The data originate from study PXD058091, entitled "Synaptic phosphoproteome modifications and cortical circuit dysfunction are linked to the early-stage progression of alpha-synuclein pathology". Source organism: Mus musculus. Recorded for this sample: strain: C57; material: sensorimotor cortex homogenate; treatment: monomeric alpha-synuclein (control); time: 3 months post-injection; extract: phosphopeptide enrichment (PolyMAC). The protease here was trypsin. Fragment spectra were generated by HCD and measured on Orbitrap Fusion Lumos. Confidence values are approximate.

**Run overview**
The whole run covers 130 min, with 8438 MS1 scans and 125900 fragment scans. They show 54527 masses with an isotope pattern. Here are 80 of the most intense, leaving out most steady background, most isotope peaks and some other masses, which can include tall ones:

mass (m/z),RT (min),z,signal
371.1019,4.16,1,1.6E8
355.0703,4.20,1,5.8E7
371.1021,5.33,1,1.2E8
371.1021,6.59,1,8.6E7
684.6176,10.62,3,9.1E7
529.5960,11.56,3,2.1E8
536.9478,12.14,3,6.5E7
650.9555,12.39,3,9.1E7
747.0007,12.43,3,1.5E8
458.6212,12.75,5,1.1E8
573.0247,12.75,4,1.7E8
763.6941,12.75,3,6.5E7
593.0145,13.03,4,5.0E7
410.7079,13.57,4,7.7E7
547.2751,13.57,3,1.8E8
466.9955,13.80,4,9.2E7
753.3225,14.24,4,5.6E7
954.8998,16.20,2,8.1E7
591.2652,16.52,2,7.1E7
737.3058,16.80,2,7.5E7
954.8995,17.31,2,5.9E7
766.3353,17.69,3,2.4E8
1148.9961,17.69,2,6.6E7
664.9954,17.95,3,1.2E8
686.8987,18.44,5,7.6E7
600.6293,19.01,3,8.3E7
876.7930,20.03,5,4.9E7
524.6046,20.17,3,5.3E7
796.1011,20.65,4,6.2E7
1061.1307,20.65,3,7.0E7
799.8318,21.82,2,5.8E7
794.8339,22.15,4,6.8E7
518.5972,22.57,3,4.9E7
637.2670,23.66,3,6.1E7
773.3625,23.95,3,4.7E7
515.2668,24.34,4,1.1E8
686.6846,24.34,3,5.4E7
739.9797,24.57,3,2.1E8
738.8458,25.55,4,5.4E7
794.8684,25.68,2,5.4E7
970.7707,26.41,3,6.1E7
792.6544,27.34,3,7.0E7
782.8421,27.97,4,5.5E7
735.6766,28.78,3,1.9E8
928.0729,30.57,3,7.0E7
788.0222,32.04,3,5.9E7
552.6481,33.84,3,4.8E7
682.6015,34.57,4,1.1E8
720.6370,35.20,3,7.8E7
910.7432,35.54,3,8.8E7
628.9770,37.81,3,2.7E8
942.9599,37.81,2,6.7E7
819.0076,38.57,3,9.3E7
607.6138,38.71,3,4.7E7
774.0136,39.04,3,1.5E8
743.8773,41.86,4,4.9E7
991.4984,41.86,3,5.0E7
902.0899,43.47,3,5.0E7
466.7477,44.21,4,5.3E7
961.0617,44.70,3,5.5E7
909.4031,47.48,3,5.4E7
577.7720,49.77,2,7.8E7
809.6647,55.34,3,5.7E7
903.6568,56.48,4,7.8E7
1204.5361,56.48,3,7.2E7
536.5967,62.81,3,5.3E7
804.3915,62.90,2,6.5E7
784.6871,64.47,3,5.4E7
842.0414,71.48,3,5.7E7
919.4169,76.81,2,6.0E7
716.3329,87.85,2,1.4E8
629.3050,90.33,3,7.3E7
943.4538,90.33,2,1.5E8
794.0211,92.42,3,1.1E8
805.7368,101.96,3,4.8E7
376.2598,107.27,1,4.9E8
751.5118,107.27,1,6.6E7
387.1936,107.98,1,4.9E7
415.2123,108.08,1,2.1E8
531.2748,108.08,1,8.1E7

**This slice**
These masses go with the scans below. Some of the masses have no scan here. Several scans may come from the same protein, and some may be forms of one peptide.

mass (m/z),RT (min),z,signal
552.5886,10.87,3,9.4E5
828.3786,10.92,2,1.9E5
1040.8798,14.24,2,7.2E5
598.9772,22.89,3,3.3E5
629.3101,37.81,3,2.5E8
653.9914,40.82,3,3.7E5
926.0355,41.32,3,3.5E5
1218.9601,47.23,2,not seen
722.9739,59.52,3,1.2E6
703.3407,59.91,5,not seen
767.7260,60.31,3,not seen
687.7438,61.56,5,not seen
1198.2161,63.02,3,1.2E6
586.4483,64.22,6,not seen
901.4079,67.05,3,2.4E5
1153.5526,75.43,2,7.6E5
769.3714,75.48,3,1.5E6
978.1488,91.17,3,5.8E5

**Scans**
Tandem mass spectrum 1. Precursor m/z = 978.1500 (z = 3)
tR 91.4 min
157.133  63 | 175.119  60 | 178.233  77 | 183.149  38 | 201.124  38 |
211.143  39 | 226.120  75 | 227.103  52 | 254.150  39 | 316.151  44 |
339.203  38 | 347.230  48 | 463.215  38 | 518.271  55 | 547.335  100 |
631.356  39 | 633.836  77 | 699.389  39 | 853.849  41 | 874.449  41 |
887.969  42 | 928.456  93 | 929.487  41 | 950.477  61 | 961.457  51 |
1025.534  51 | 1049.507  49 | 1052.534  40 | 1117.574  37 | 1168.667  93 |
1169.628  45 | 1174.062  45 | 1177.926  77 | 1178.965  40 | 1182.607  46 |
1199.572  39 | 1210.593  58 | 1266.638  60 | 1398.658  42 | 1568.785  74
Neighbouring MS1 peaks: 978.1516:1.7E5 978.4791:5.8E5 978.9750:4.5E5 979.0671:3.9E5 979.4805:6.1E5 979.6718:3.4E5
Top candidate: AVS(ph)EVSINRSLDSLDPAGLLTS(ph)PKFR (confidence 0.25) or AVSEVS(ph)INRSLDSLDPAGLLTS(ph)PKFR (confidence 0.15) or AVSEVSINRS(ph)LDSLDPAGLLTS(ph)PKFR (confidence 0.05) or AVSEVSINRSLDS(ph)LDPAGLLTS(ph)PKFR (confidence 0.05) or something unlisted (confidence 0.50)
Source protein: Disks large-associated protein 1 (Dlgap1, Q9D415), if the peptide is right
Fragment ions, taking the likeliest candidate: 175.119 y1 | 226.120 int PAG | 316.151 int EVS | 339.203 int PAGL | 547.335 y4 | 633.836 y11 2+ | 928.456 y7 | 1025.534 b10-H3PO4 | 1168.667 y11-H3PO4 | 1169.628 y10 | 1266.638 y11 | 1568.785 b15-H3PO4

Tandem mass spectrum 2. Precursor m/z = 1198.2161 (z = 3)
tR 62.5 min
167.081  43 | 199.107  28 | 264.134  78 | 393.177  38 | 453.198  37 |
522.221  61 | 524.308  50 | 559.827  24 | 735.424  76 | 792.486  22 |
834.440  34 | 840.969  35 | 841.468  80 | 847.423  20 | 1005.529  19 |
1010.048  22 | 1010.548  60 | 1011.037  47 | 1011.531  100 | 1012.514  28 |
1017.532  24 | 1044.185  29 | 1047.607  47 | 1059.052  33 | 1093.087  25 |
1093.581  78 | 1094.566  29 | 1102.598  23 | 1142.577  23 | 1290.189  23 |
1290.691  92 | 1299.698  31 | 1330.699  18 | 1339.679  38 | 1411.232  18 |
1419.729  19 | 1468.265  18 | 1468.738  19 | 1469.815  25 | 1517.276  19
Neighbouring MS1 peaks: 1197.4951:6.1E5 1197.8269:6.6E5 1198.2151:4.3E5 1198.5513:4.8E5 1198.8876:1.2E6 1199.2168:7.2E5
Top candidate: TPS(ph)PPEEPSPLPS(ph)PTAS(ph)PNHTLAPASPAPVRPR (confidence 0.20) or TPSPPEEPS(ph)PLPS(ph)PTAS(ph)PNHTLAPASPAPVRPR (confidence 0.10) or TPS(ph)PPEEPS(ph)PLPSPTAS(ph)PNHTLAPASPAPVRPR (confidence 0.10) or something unlisted (confidence 0.60)
Source protein: Amphiphysin (Amph, Q7TQF7), if the peptide is right
Fragment ions, taking the likeliest candidate: 199.107 b2 | 453.198 int PPEE | 524.308 y10 2+ | 559.827 y11 2+ | 735.424 y14 2+ | 792.486 y7 | 840.969 y16 2+ | 1010.048 y20-H3PO4 2+ | 1047.607 y10 | 1059.052 y20 2+

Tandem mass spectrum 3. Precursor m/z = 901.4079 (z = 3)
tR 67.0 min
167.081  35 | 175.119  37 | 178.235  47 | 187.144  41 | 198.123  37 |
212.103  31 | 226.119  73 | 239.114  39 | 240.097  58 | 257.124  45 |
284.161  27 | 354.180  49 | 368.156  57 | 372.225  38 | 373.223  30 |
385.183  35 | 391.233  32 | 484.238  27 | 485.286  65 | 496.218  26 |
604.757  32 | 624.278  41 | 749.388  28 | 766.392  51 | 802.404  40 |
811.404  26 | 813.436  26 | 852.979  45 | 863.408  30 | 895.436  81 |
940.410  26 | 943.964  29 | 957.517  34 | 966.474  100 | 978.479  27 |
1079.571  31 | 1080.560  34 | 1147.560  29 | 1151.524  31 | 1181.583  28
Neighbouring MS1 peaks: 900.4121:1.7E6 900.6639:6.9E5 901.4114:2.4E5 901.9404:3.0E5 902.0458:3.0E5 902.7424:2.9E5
Top candidate: T(ph)PSELHNDNFSLSTIAEGSHPNVR (confidence 0.40) or TPSELHNDNFSLS(ph)TIAEGSHPNVR (confidence 0.20) or TPSELHNDNFS(ph)LSTIAEGSHPNVR (confidence 0.15) or TPS(ph)ELHNDNFSLSTIAEGSHPNVR (confidence 0.10) or something unlisted (confidence 0.15)
Source protein: Chondroitin sulfate proteoglycan 5 (Cspg5, Q71M36)
Fragment ions, taking the likeliest candidate: 175.119 y1 | 485.286 y4 | 766.392 y7 | 895.436 y8 | 966.474 y9 | 1079.571 y10

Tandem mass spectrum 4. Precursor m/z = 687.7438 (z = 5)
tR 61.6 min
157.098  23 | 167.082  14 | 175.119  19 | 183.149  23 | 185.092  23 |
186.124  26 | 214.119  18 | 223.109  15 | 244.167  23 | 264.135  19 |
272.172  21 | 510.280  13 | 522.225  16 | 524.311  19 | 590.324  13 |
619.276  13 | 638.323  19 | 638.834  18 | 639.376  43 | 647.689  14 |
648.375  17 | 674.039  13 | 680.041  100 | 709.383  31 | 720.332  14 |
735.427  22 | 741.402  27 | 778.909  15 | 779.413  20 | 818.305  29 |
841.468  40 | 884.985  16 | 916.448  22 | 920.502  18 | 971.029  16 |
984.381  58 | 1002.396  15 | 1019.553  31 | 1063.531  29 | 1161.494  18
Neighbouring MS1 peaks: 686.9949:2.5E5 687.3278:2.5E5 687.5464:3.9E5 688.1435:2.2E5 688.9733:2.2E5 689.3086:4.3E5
Top candidate: T(ph)PSPPEEPSPLPSPTASPN(deam)HTLAPASPAPVRPR as its M+1 isotope (confidence 0.65) or something unlisted (confidence 0.35)
Source protein: Amphiphysin (Amph, Q7TQF7), if the peptide is right
Fragment ions: 157.098 int PS-CO | 167.082 int PS-H2O | 175.119 y1 | 185.092 int PS | 272.172 y2 | 524.311 y10 2+ | 590.324 y17 3+ | 647.689 y19 3+ | 680.041 y20 3+ | 720.332 b7-H3PO4 | 735.427 y14 2+ | 741.402 y22 3+ | 818.305 b7 | 841.468 y16 2+ | 884.985 y17 2+ | 920.502 y18 2+ | 971.029 y19 2+ | 984.381 b9-H2O | 1002.396 b9 | 1019.553 y20 2+

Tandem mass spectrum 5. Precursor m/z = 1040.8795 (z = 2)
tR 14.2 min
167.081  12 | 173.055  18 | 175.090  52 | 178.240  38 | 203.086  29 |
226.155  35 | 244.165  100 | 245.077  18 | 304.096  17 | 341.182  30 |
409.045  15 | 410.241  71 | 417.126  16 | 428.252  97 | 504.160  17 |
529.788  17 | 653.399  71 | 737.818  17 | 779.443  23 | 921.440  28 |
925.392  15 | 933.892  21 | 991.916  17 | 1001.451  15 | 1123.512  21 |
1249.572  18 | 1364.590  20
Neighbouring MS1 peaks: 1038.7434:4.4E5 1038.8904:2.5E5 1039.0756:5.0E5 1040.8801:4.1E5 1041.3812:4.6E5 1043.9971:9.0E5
Top candidate: AMGDEDS(ph)GDSDTS(ph)PKPSPK (confidence 0.65) or AMGDEDSGDS(ph)DTS(ph)PKPSPK (confidence 0.10) or AMGDEDS(ph)GDSDT(ph)SPKPSPK (confidence 0.05) or something unlisted (confidence 0.20)
Source protein: Disks large-associated protein 1 (Dlgap1, Q9D415)
Fragment ions, taking the likeliest candidate: 173.055 int GD | 175.090 a2 | 203.086 b2 | 226.155 y2-H2O | 244.165 y2 | 245.077 int DE | 304.096 int MGD | 410.241 y4-H2O | 417.126 int GDED | 428.252 y4 | 653.399 y6 | 921.440 y8 | 1123.512 y10 | 1364.590 y13-H3PO4

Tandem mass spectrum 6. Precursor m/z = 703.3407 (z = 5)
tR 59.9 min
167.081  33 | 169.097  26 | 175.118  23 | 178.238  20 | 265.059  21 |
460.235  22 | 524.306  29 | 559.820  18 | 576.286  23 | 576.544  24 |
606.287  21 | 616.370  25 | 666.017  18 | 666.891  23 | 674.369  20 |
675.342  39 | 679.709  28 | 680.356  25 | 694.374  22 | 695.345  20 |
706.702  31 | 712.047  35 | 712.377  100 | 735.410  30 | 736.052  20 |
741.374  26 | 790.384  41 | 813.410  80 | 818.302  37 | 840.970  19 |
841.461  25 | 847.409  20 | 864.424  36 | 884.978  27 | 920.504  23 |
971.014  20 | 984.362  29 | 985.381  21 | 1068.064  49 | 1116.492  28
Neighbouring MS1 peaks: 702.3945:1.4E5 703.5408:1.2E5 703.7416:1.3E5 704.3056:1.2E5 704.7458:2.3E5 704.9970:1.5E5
Top candidate: TPS(ph)PPEEPSPLPSPTAS(ph)PNHTLAPASPAPVRPR (confidence 0.15) or TPS(ph)PPEEPSPLPS(ph)PTASPNHTLAPASPAPVRPR (confidence 0.15) or TPS(ph)PPEEPS(ph)PLPSPTASPNHTLAPASPAPVRPR (confidence 0.10) or T(ph)PSPPEEPSPLPSPTAS(ph)PNHTLAPASPAPVRPR (confidence 0.10) or something unlisted (confidence 0.50)
Source protein: Amphiphysin (Amph, Q7TQF7), if the peptide is right
Fragment ions, taking the likeliest candidate: 175.118 y1 | 524.306 y10 2+ | 559.820 y11 2+ | 616.370 y12 2+ | 666.891 y13 2+ | 735.410 y14 2+ | 818.302 b7 | 840.970 y16 2+ | 984.362 b9-H2O

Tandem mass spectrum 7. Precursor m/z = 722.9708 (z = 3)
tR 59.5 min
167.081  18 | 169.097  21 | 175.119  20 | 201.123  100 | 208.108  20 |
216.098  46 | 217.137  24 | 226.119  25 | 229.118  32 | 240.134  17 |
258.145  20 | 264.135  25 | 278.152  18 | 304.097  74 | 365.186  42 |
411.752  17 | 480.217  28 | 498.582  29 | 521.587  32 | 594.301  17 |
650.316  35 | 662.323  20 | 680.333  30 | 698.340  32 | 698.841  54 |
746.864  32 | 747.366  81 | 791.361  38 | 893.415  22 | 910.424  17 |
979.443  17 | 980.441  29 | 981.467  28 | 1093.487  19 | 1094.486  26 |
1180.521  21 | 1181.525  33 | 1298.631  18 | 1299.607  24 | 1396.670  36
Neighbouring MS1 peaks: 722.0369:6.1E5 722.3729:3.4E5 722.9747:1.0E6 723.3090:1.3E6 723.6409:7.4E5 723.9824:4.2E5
Top candidate: GDMISQSGLSNS(ph)TESLDSMK (confidence 0.70) or GDMISQSGLSNSTES(ph)LDSMK (confidence 0.05) or GDMISQSGLS(ph)NSTESLDSMK (confidence 0.05) or something unlisted (confidence 0.20)
Source protein: Disks large-associated protein 1 (Dlgap1, Q9D415), if the peptide is right
Fragment ions, taking the likeliest candidate: 240.134 int SGL-H2O | 258.145 int SGL | 278.152 y2 | 304.097 b3 | 365.186 y3 | 480.217 y4 | 662.323 y6-H2O | 680.333 y6 | 791.361 y7-H2O | 910.424 y8 | 979.443 y9-H3PO4 | 1093.487 y10-H3PO4 | 1094.486 y10-H3PO4 isotope | 1180.521 y11-H3PO4

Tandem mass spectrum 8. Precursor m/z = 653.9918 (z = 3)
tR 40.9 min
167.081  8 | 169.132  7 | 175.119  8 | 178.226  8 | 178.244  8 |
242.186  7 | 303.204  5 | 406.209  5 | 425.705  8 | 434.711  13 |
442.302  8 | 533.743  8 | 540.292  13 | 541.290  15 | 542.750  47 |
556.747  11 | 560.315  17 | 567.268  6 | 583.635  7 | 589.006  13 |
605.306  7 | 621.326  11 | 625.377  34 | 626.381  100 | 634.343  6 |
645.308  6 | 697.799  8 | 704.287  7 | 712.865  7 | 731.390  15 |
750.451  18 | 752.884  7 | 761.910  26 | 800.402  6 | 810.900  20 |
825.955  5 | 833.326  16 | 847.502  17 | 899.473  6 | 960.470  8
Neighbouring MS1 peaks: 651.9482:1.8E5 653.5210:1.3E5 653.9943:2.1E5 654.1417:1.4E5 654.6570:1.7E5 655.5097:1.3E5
Top candidate: LKVIRS(ph)ADVS(ph)PTTEGVK (confidence 0.90)
Source protein: Tripartite motif-containing protein 2 (Trim2, Q9ESN6)
Fragment ions: 242.186 b2 | 303.204 y3 | 556.747 y10 2+ | 621.326 parent-H3PO4 3+ | 634.343 y6 | 731.390 y7 | 800.402 y8-H3PO4 | 810.900 y15-H3PO4 2+ | 899.473 y9-H3PO4

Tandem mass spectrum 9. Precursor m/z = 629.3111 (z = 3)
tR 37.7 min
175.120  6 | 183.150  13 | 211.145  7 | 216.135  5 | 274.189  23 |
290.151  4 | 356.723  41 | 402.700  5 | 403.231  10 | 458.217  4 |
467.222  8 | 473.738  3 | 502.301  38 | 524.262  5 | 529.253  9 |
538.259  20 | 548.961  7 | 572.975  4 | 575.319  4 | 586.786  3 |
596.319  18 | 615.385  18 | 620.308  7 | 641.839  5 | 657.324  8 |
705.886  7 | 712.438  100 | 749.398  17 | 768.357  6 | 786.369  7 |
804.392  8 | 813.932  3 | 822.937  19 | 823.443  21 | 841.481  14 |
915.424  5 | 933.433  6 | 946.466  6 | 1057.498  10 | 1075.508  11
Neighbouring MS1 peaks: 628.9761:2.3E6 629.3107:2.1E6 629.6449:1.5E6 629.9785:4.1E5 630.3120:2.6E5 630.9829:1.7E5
Top candidate: AAFSKDES(ph)KEPIVEVR as its M+1 isotope (confidence 0.90)
Source protein: Neural cell adhesion molecule 1 (Ncam1, P13595)
Fragment ions: 175.120 y1 | 183.150 int PI-CO | 211.145 int PI | 216.135 int SK | 274.189 y2 | 290.151 b3 | 356.723 y6 2+ | 403.231 y3 | 473.738 b9-H3PO4 2+ | 502.301 y4 | 538.259 b10-H3PO4 2+ | 586.786 b11-H3PO4 2+ | 596.319 parent-H3PO4 3+ | 615.385 y5 | 620.308 b6 | 641.839 y11-H3PO4 2+ | 705.886 y12-H3PO4 2+ | 712.438 y6 | 749.398 y13-H3PO4 2+ | 822.937 y14-H3PO4 2+ | 823.443 y14-H3PO4 2+ isotope | 841.481 y7 | 946.466 b9-H3PO4 | 1075.508 b10-H3PO4

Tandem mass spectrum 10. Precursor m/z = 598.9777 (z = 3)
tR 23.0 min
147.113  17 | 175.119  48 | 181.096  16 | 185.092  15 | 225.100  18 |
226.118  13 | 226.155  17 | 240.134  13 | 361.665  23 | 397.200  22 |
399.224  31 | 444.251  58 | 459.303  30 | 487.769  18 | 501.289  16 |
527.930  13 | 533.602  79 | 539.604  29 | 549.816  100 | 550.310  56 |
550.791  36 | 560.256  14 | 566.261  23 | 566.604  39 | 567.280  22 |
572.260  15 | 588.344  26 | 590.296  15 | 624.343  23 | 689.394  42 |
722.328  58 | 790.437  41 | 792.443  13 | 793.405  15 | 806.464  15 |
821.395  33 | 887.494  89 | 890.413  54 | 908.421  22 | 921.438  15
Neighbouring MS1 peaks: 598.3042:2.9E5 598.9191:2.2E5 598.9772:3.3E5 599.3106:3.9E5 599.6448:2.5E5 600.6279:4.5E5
Top candidate: VIRS(ph)ADVSPTTEGVKR (confidence 0.99)
Source protein: Tripartite motif-containing protein 2 (Trim2, Q9ESN6)
Fragment ions: 175.119 y1 | 185.092 int SP | 361.665 b6 2+ | 444.251 y8 2+ | 459.303 y4 | 487.769 y9 2+ | 588.344 y5 | 624.343 b6-H3PO4 | 689.394 y6 | 722.328 b6 | 790.437 y7 | 821.395 b7 | 887.494 y8 | 890.413 b8-H2O | 908.421 b8

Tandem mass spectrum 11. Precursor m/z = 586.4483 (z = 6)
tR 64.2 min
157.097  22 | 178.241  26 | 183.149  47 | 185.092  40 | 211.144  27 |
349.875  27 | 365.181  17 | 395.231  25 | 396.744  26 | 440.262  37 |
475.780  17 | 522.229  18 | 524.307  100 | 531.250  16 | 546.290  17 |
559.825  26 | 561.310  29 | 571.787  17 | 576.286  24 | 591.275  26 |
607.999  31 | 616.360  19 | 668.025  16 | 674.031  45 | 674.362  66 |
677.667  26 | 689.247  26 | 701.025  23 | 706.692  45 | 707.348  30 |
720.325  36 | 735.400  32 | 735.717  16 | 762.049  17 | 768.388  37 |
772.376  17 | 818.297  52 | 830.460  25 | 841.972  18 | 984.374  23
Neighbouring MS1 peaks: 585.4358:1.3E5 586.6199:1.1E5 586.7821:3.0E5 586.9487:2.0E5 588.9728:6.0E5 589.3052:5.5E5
Top candidate: T(ph)PSPPEEPS(ph)PLPSPTASPN(deam)HTLAPASPAPVRPR (confidence 0.20) or T(ph)PSPPEEPSPLPSPTAS(ph)PNHTLAPASPAPVRPR as its M+1 isotope (confidence 0.15) or T(ph)PSPPEEPS(ph)PLPSPTASPNHTLAPASPAPVRPR as its M+1 isotope (confidence 0.10) or T(ph)PSPPEEPSPLPS(ph)PTASPNHTLAPASPAPVRPR as its M+1 isotope (confidence 0.10) or something unlisted (confidence 0.45)
Source protein: Amphiphysin (Amph, Q7TQF7), if the peptide is right
Fragment ions, taking the likeliest candidate: 349.875 y10 3+ | 365.181 b4-H3PO4 | 395.231 int PLPS | 396.744 y7 2+ | 440.262 y8 2+ | 475.780 y9 2+ | 524.307 y10 2+ | 559.825 y11 2+ | 561.310 y16 3+ | 591.275 b6-H3PO4 | 720.325 b7-H3PO4 | 818.297 b7 | 984.374 b9-H3PO4

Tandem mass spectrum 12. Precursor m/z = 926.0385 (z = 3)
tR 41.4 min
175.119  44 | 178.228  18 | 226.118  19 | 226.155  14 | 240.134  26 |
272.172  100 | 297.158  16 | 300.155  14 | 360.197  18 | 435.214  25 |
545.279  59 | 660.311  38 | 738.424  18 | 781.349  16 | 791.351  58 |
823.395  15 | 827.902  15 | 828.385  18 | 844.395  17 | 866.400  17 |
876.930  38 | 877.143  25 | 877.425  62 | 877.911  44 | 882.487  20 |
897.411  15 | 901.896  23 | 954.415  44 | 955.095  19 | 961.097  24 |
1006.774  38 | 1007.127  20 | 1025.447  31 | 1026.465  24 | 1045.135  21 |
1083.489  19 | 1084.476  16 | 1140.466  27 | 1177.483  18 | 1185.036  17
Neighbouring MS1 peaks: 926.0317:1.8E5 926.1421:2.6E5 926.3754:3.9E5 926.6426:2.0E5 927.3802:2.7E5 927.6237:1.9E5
Top candidate: LSS(ph)AVEAQSSTES(ph)AQDAYMDGQGQR (confidence 0.15) or LS(ph)SAVEAQSSTES(ph)AQDAYMDGQGQR (confidence 0.10) or LS(ph)S(ph)AVEAQSSTESAQDAYMDGQGQR (confidence 0.10) or LSS(ph)AVEAQS(ph)STESAQDAYMDGQGQR (confidence 0.10) or something unlisted (confidence 0.55)
Source protein: a variant or close relative of Disks large-associated protein 1 (Dlgap1, Q9D415), if the peptide is right
Fragment ions, taking the likeliest candidate: 175.119 y1 | 300.155 int AVE | 360.197 y3 | 545.279 y5 | 660.311 y6 | 791.351 y7 | 954.415 y8 | 1025.447 y9 | 1140.466 y10

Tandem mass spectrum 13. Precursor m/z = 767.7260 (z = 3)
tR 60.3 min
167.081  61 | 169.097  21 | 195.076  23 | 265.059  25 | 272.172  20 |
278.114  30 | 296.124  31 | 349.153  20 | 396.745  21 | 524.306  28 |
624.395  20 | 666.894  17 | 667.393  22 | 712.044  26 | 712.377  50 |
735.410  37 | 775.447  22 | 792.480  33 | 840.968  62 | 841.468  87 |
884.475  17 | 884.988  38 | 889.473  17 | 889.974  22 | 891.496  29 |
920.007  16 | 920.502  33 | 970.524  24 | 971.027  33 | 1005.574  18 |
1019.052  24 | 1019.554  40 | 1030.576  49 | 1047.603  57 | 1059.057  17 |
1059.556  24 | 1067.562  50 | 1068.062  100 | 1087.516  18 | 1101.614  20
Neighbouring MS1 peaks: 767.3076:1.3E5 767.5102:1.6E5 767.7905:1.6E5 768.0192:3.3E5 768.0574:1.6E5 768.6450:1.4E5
Top candidate: PS(ph)PTASPNHTLAPASPAPVRPR (confidence 0.99)
Source protein: Amphiphysin (Amph, Q7TQF7)
Fragment ions: 167.081 b2-H3PO4 | 169.097 int AP | 265.059 b2 | 272.172 y2 | 396.745 y7 2+ | 524.306 y10 2+ | 624.395 y5 | 666.894 y13 2+ | 667.393 y13 2+ isotope | 735.410 y14 2+ | 775.447 y7-NH3 | 792.480 y7 | 840.968 y16 2+ | 841.468 y16 2+ isotope | 884.475 y17 2+ | 920.007 y18 2+ | 920.502 y18 2+ isotope | 970.524 y19 2+ | 971.027 y19 2+ isotope | 1019.052 y20 2+ | 1019.554 y20 2+ isotope | 1030.576 y10-NH3 | 1047.603 y10 | 1101.614 y11-NH3

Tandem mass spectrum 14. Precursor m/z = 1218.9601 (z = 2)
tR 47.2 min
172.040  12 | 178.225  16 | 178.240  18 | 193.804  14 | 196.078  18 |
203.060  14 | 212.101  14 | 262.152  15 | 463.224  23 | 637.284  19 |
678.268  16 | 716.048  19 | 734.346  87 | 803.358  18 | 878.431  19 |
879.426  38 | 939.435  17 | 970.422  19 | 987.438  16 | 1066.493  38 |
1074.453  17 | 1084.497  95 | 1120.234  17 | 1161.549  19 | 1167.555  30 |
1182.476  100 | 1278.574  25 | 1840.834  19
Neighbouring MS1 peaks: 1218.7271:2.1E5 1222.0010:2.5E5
Top candidate: GSDYS(ph)WSYQTPPSS(ph)PSSSNSR (confidence 0.20) or GSDYSWSYQT(ph)PPSS(ph)PSSSNSR (confidence 0.15) or GS(ph)DYSWSYQTPPSS(ph)PSSSNSR (confidence 0.15) or GSDYSWS(ph)YQTPPSS(ph)PSSSNSR (confidence 0.15) or something unlisted (confidence 0.35)
Source protein: Protein MTSS 2 (Mtss2, Q6P9S0), if the peptide is right
Fragment ions, taking the likeliest candidate: 262.152 y2 | 463.224 y4 | 637.284 y6 | 734.346 y7 | 803.358 y8-H3PO4 | 987.438 y10-H3PO4 | 1084.497 y11-H3PO4 | 1182.476 y11

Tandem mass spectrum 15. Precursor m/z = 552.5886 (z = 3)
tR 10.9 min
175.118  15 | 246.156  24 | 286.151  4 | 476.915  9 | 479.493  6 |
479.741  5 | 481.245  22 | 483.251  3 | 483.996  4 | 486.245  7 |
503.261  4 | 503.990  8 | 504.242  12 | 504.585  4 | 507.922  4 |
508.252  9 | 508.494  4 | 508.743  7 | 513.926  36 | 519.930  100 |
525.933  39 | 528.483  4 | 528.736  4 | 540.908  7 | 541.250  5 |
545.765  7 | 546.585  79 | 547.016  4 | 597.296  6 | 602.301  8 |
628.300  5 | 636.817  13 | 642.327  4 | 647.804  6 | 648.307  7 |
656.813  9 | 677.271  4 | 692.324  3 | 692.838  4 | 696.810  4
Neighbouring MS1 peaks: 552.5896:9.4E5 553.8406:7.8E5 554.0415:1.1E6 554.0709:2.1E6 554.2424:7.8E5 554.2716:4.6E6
Top candidate: ERS(ph)LESSQRQEAR (confidence 0.99)
Source protein: Disks large-associated protein 1 (Dlgap1, Q9D415)
Fragment ions: 175.118 y1 | 246.156 y2 | 286.151 b2 | 481.245 y8 2+ | 503.261 y4 | 519.930 parent-H3PO4 3+ | 545.765 y9 2+ | 546.585 parent-H2O 3+ | 597.296 b5-H3PO4 | 602.301 y10 2+ | 636.817 y11-H3PO4 2+ | 642.327 y5-NH3 | 656.813 b11-H3PO4 2+ | 677.271 b5-H2O

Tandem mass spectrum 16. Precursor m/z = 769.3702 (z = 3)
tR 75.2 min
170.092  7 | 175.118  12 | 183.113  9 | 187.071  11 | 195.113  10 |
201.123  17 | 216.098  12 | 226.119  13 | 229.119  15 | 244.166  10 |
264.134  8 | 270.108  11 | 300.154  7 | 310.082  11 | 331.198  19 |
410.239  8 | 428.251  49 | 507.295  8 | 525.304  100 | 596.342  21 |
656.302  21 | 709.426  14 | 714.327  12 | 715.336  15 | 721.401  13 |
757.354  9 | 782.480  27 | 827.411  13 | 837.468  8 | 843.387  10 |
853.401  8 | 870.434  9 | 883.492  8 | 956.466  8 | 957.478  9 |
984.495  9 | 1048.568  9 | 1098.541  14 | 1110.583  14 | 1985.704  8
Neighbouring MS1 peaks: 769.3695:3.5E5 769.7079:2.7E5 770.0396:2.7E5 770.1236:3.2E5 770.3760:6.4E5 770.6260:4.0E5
Top candidate: AAS(ph)PPSYTLDLGESQLAPPPSK (confidence 0.90)
Source protein: Striatin-interacting proteins 2 (Strip2, Q8C9H6)
Fragment ions: 187.071 int GE | 195.113 int PP | 201.123 int LD-CO | 216.098 int SQ | 229.119 int LD | 300.154 int LGE | 310.082 b3 | 331.198 y3 | 410.239 y4-H2O | 428.251 y4 | 507.295 y5-H2O | 525.304 y5 | 596.342 y6 | 656.302 b7-H3PO4 | 709.426 y7 | 757.354 b8-H3PO4 | 870.434 b9-H3PO4 | 1098.541 b11-H3PO4 | 1110.583 y11

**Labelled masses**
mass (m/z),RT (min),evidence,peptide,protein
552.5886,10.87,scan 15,ERS(ph)LESSQRQEAR,Dlgap1
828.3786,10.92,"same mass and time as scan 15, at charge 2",ERS(ph)LESSQRQEAR,Dlgap1
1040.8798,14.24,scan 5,AMGDEDS(ph)GDSDTS(ph)PKPSPK (site uncertain),Dlgap1
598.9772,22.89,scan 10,VIRS(ph)ADVSPTTEGVKR,Trim2
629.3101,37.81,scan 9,AAFSKDES(ph)KEPIVEVR as its M+1 isotope,Ncam1
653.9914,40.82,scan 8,LKVIRS(ph)ADVS(ph)PTTEGVK,Trim2
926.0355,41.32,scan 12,LSS(ph)AVEAQSSTES(ph)AQDAYMDGQGQR (only a guess),"a variant or close relative of Dlgap1, if the peptide is right"
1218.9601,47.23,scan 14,GSDYS(ph)WSYQTPPSS(ph)PSSSNSR (only a guess),"Mtss2, if the peptide is right"
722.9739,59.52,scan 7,GDMISQSGLSNS(ph)TESLDSMK (uncertain),"Dlgap1, if the peptide is right"
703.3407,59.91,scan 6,TPS(ph)PPEEPSPLPSPTAS(ph)PNHTLAPASPAPVRPR (only a guess),"Amph, if the peptide is right"
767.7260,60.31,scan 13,PS(ph)PTASPNHTLAPASPAPVRPR,Amph
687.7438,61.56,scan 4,T(ph)PSPPEEPSPLPSPTASPN(deam)HTLAPASPAPVRPR as its M+1 isotope (uncertain),"Amph, if the peptide is right"
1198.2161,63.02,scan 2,TPS(ph)PPEEPSPLPS(ph)PTAS(ph)PNHTLAPASPAPVRPR (only a guess),"Amph, if the peptide is right"
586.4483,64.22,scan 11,T(ph)PSPPEEPS(ph)PLPSPTASPN(deam)HTLAPASPAPVRPR (only a guess),"Amph, if the peptide is right"
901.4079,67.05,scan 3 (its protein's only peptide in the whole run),T(ph)PSELHNDNFSLSTIAEGSHPNVR (site uncertain),Cspg5 (rests on one peptide)
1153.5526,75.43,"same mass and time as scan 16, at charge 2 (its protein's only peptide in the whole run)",AAS(ph)PPSYTLDLGESQLAPPPSK,Strip2 (rests on one peptide)
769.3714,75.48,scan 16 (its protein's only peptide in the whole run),AAS(ph)PPSYTLDLGESQLAPPPSK,Strip2 (rests on one peptide)
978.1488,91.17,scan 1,AVS(ph)EVSINRSLDSLDPAGLLTS(ph)PKFR (only a guess),"Dlgap1, if the peptide is right"

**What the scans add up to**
- Scans 5 and 15: 2 peptides of Disks large-associated protein 1 (Dlgap1, Q9D415). These scans cover residues 356-374 and 945-957 of its 992 residues. Scans 1, 7 and 12 may belong here too.
- Scans 8 and 10: 2 peptides of Tripartite motif-containing protein 2 (Trim2, Q9ESN6). These scans cover residues 419-436 of its 744 residues.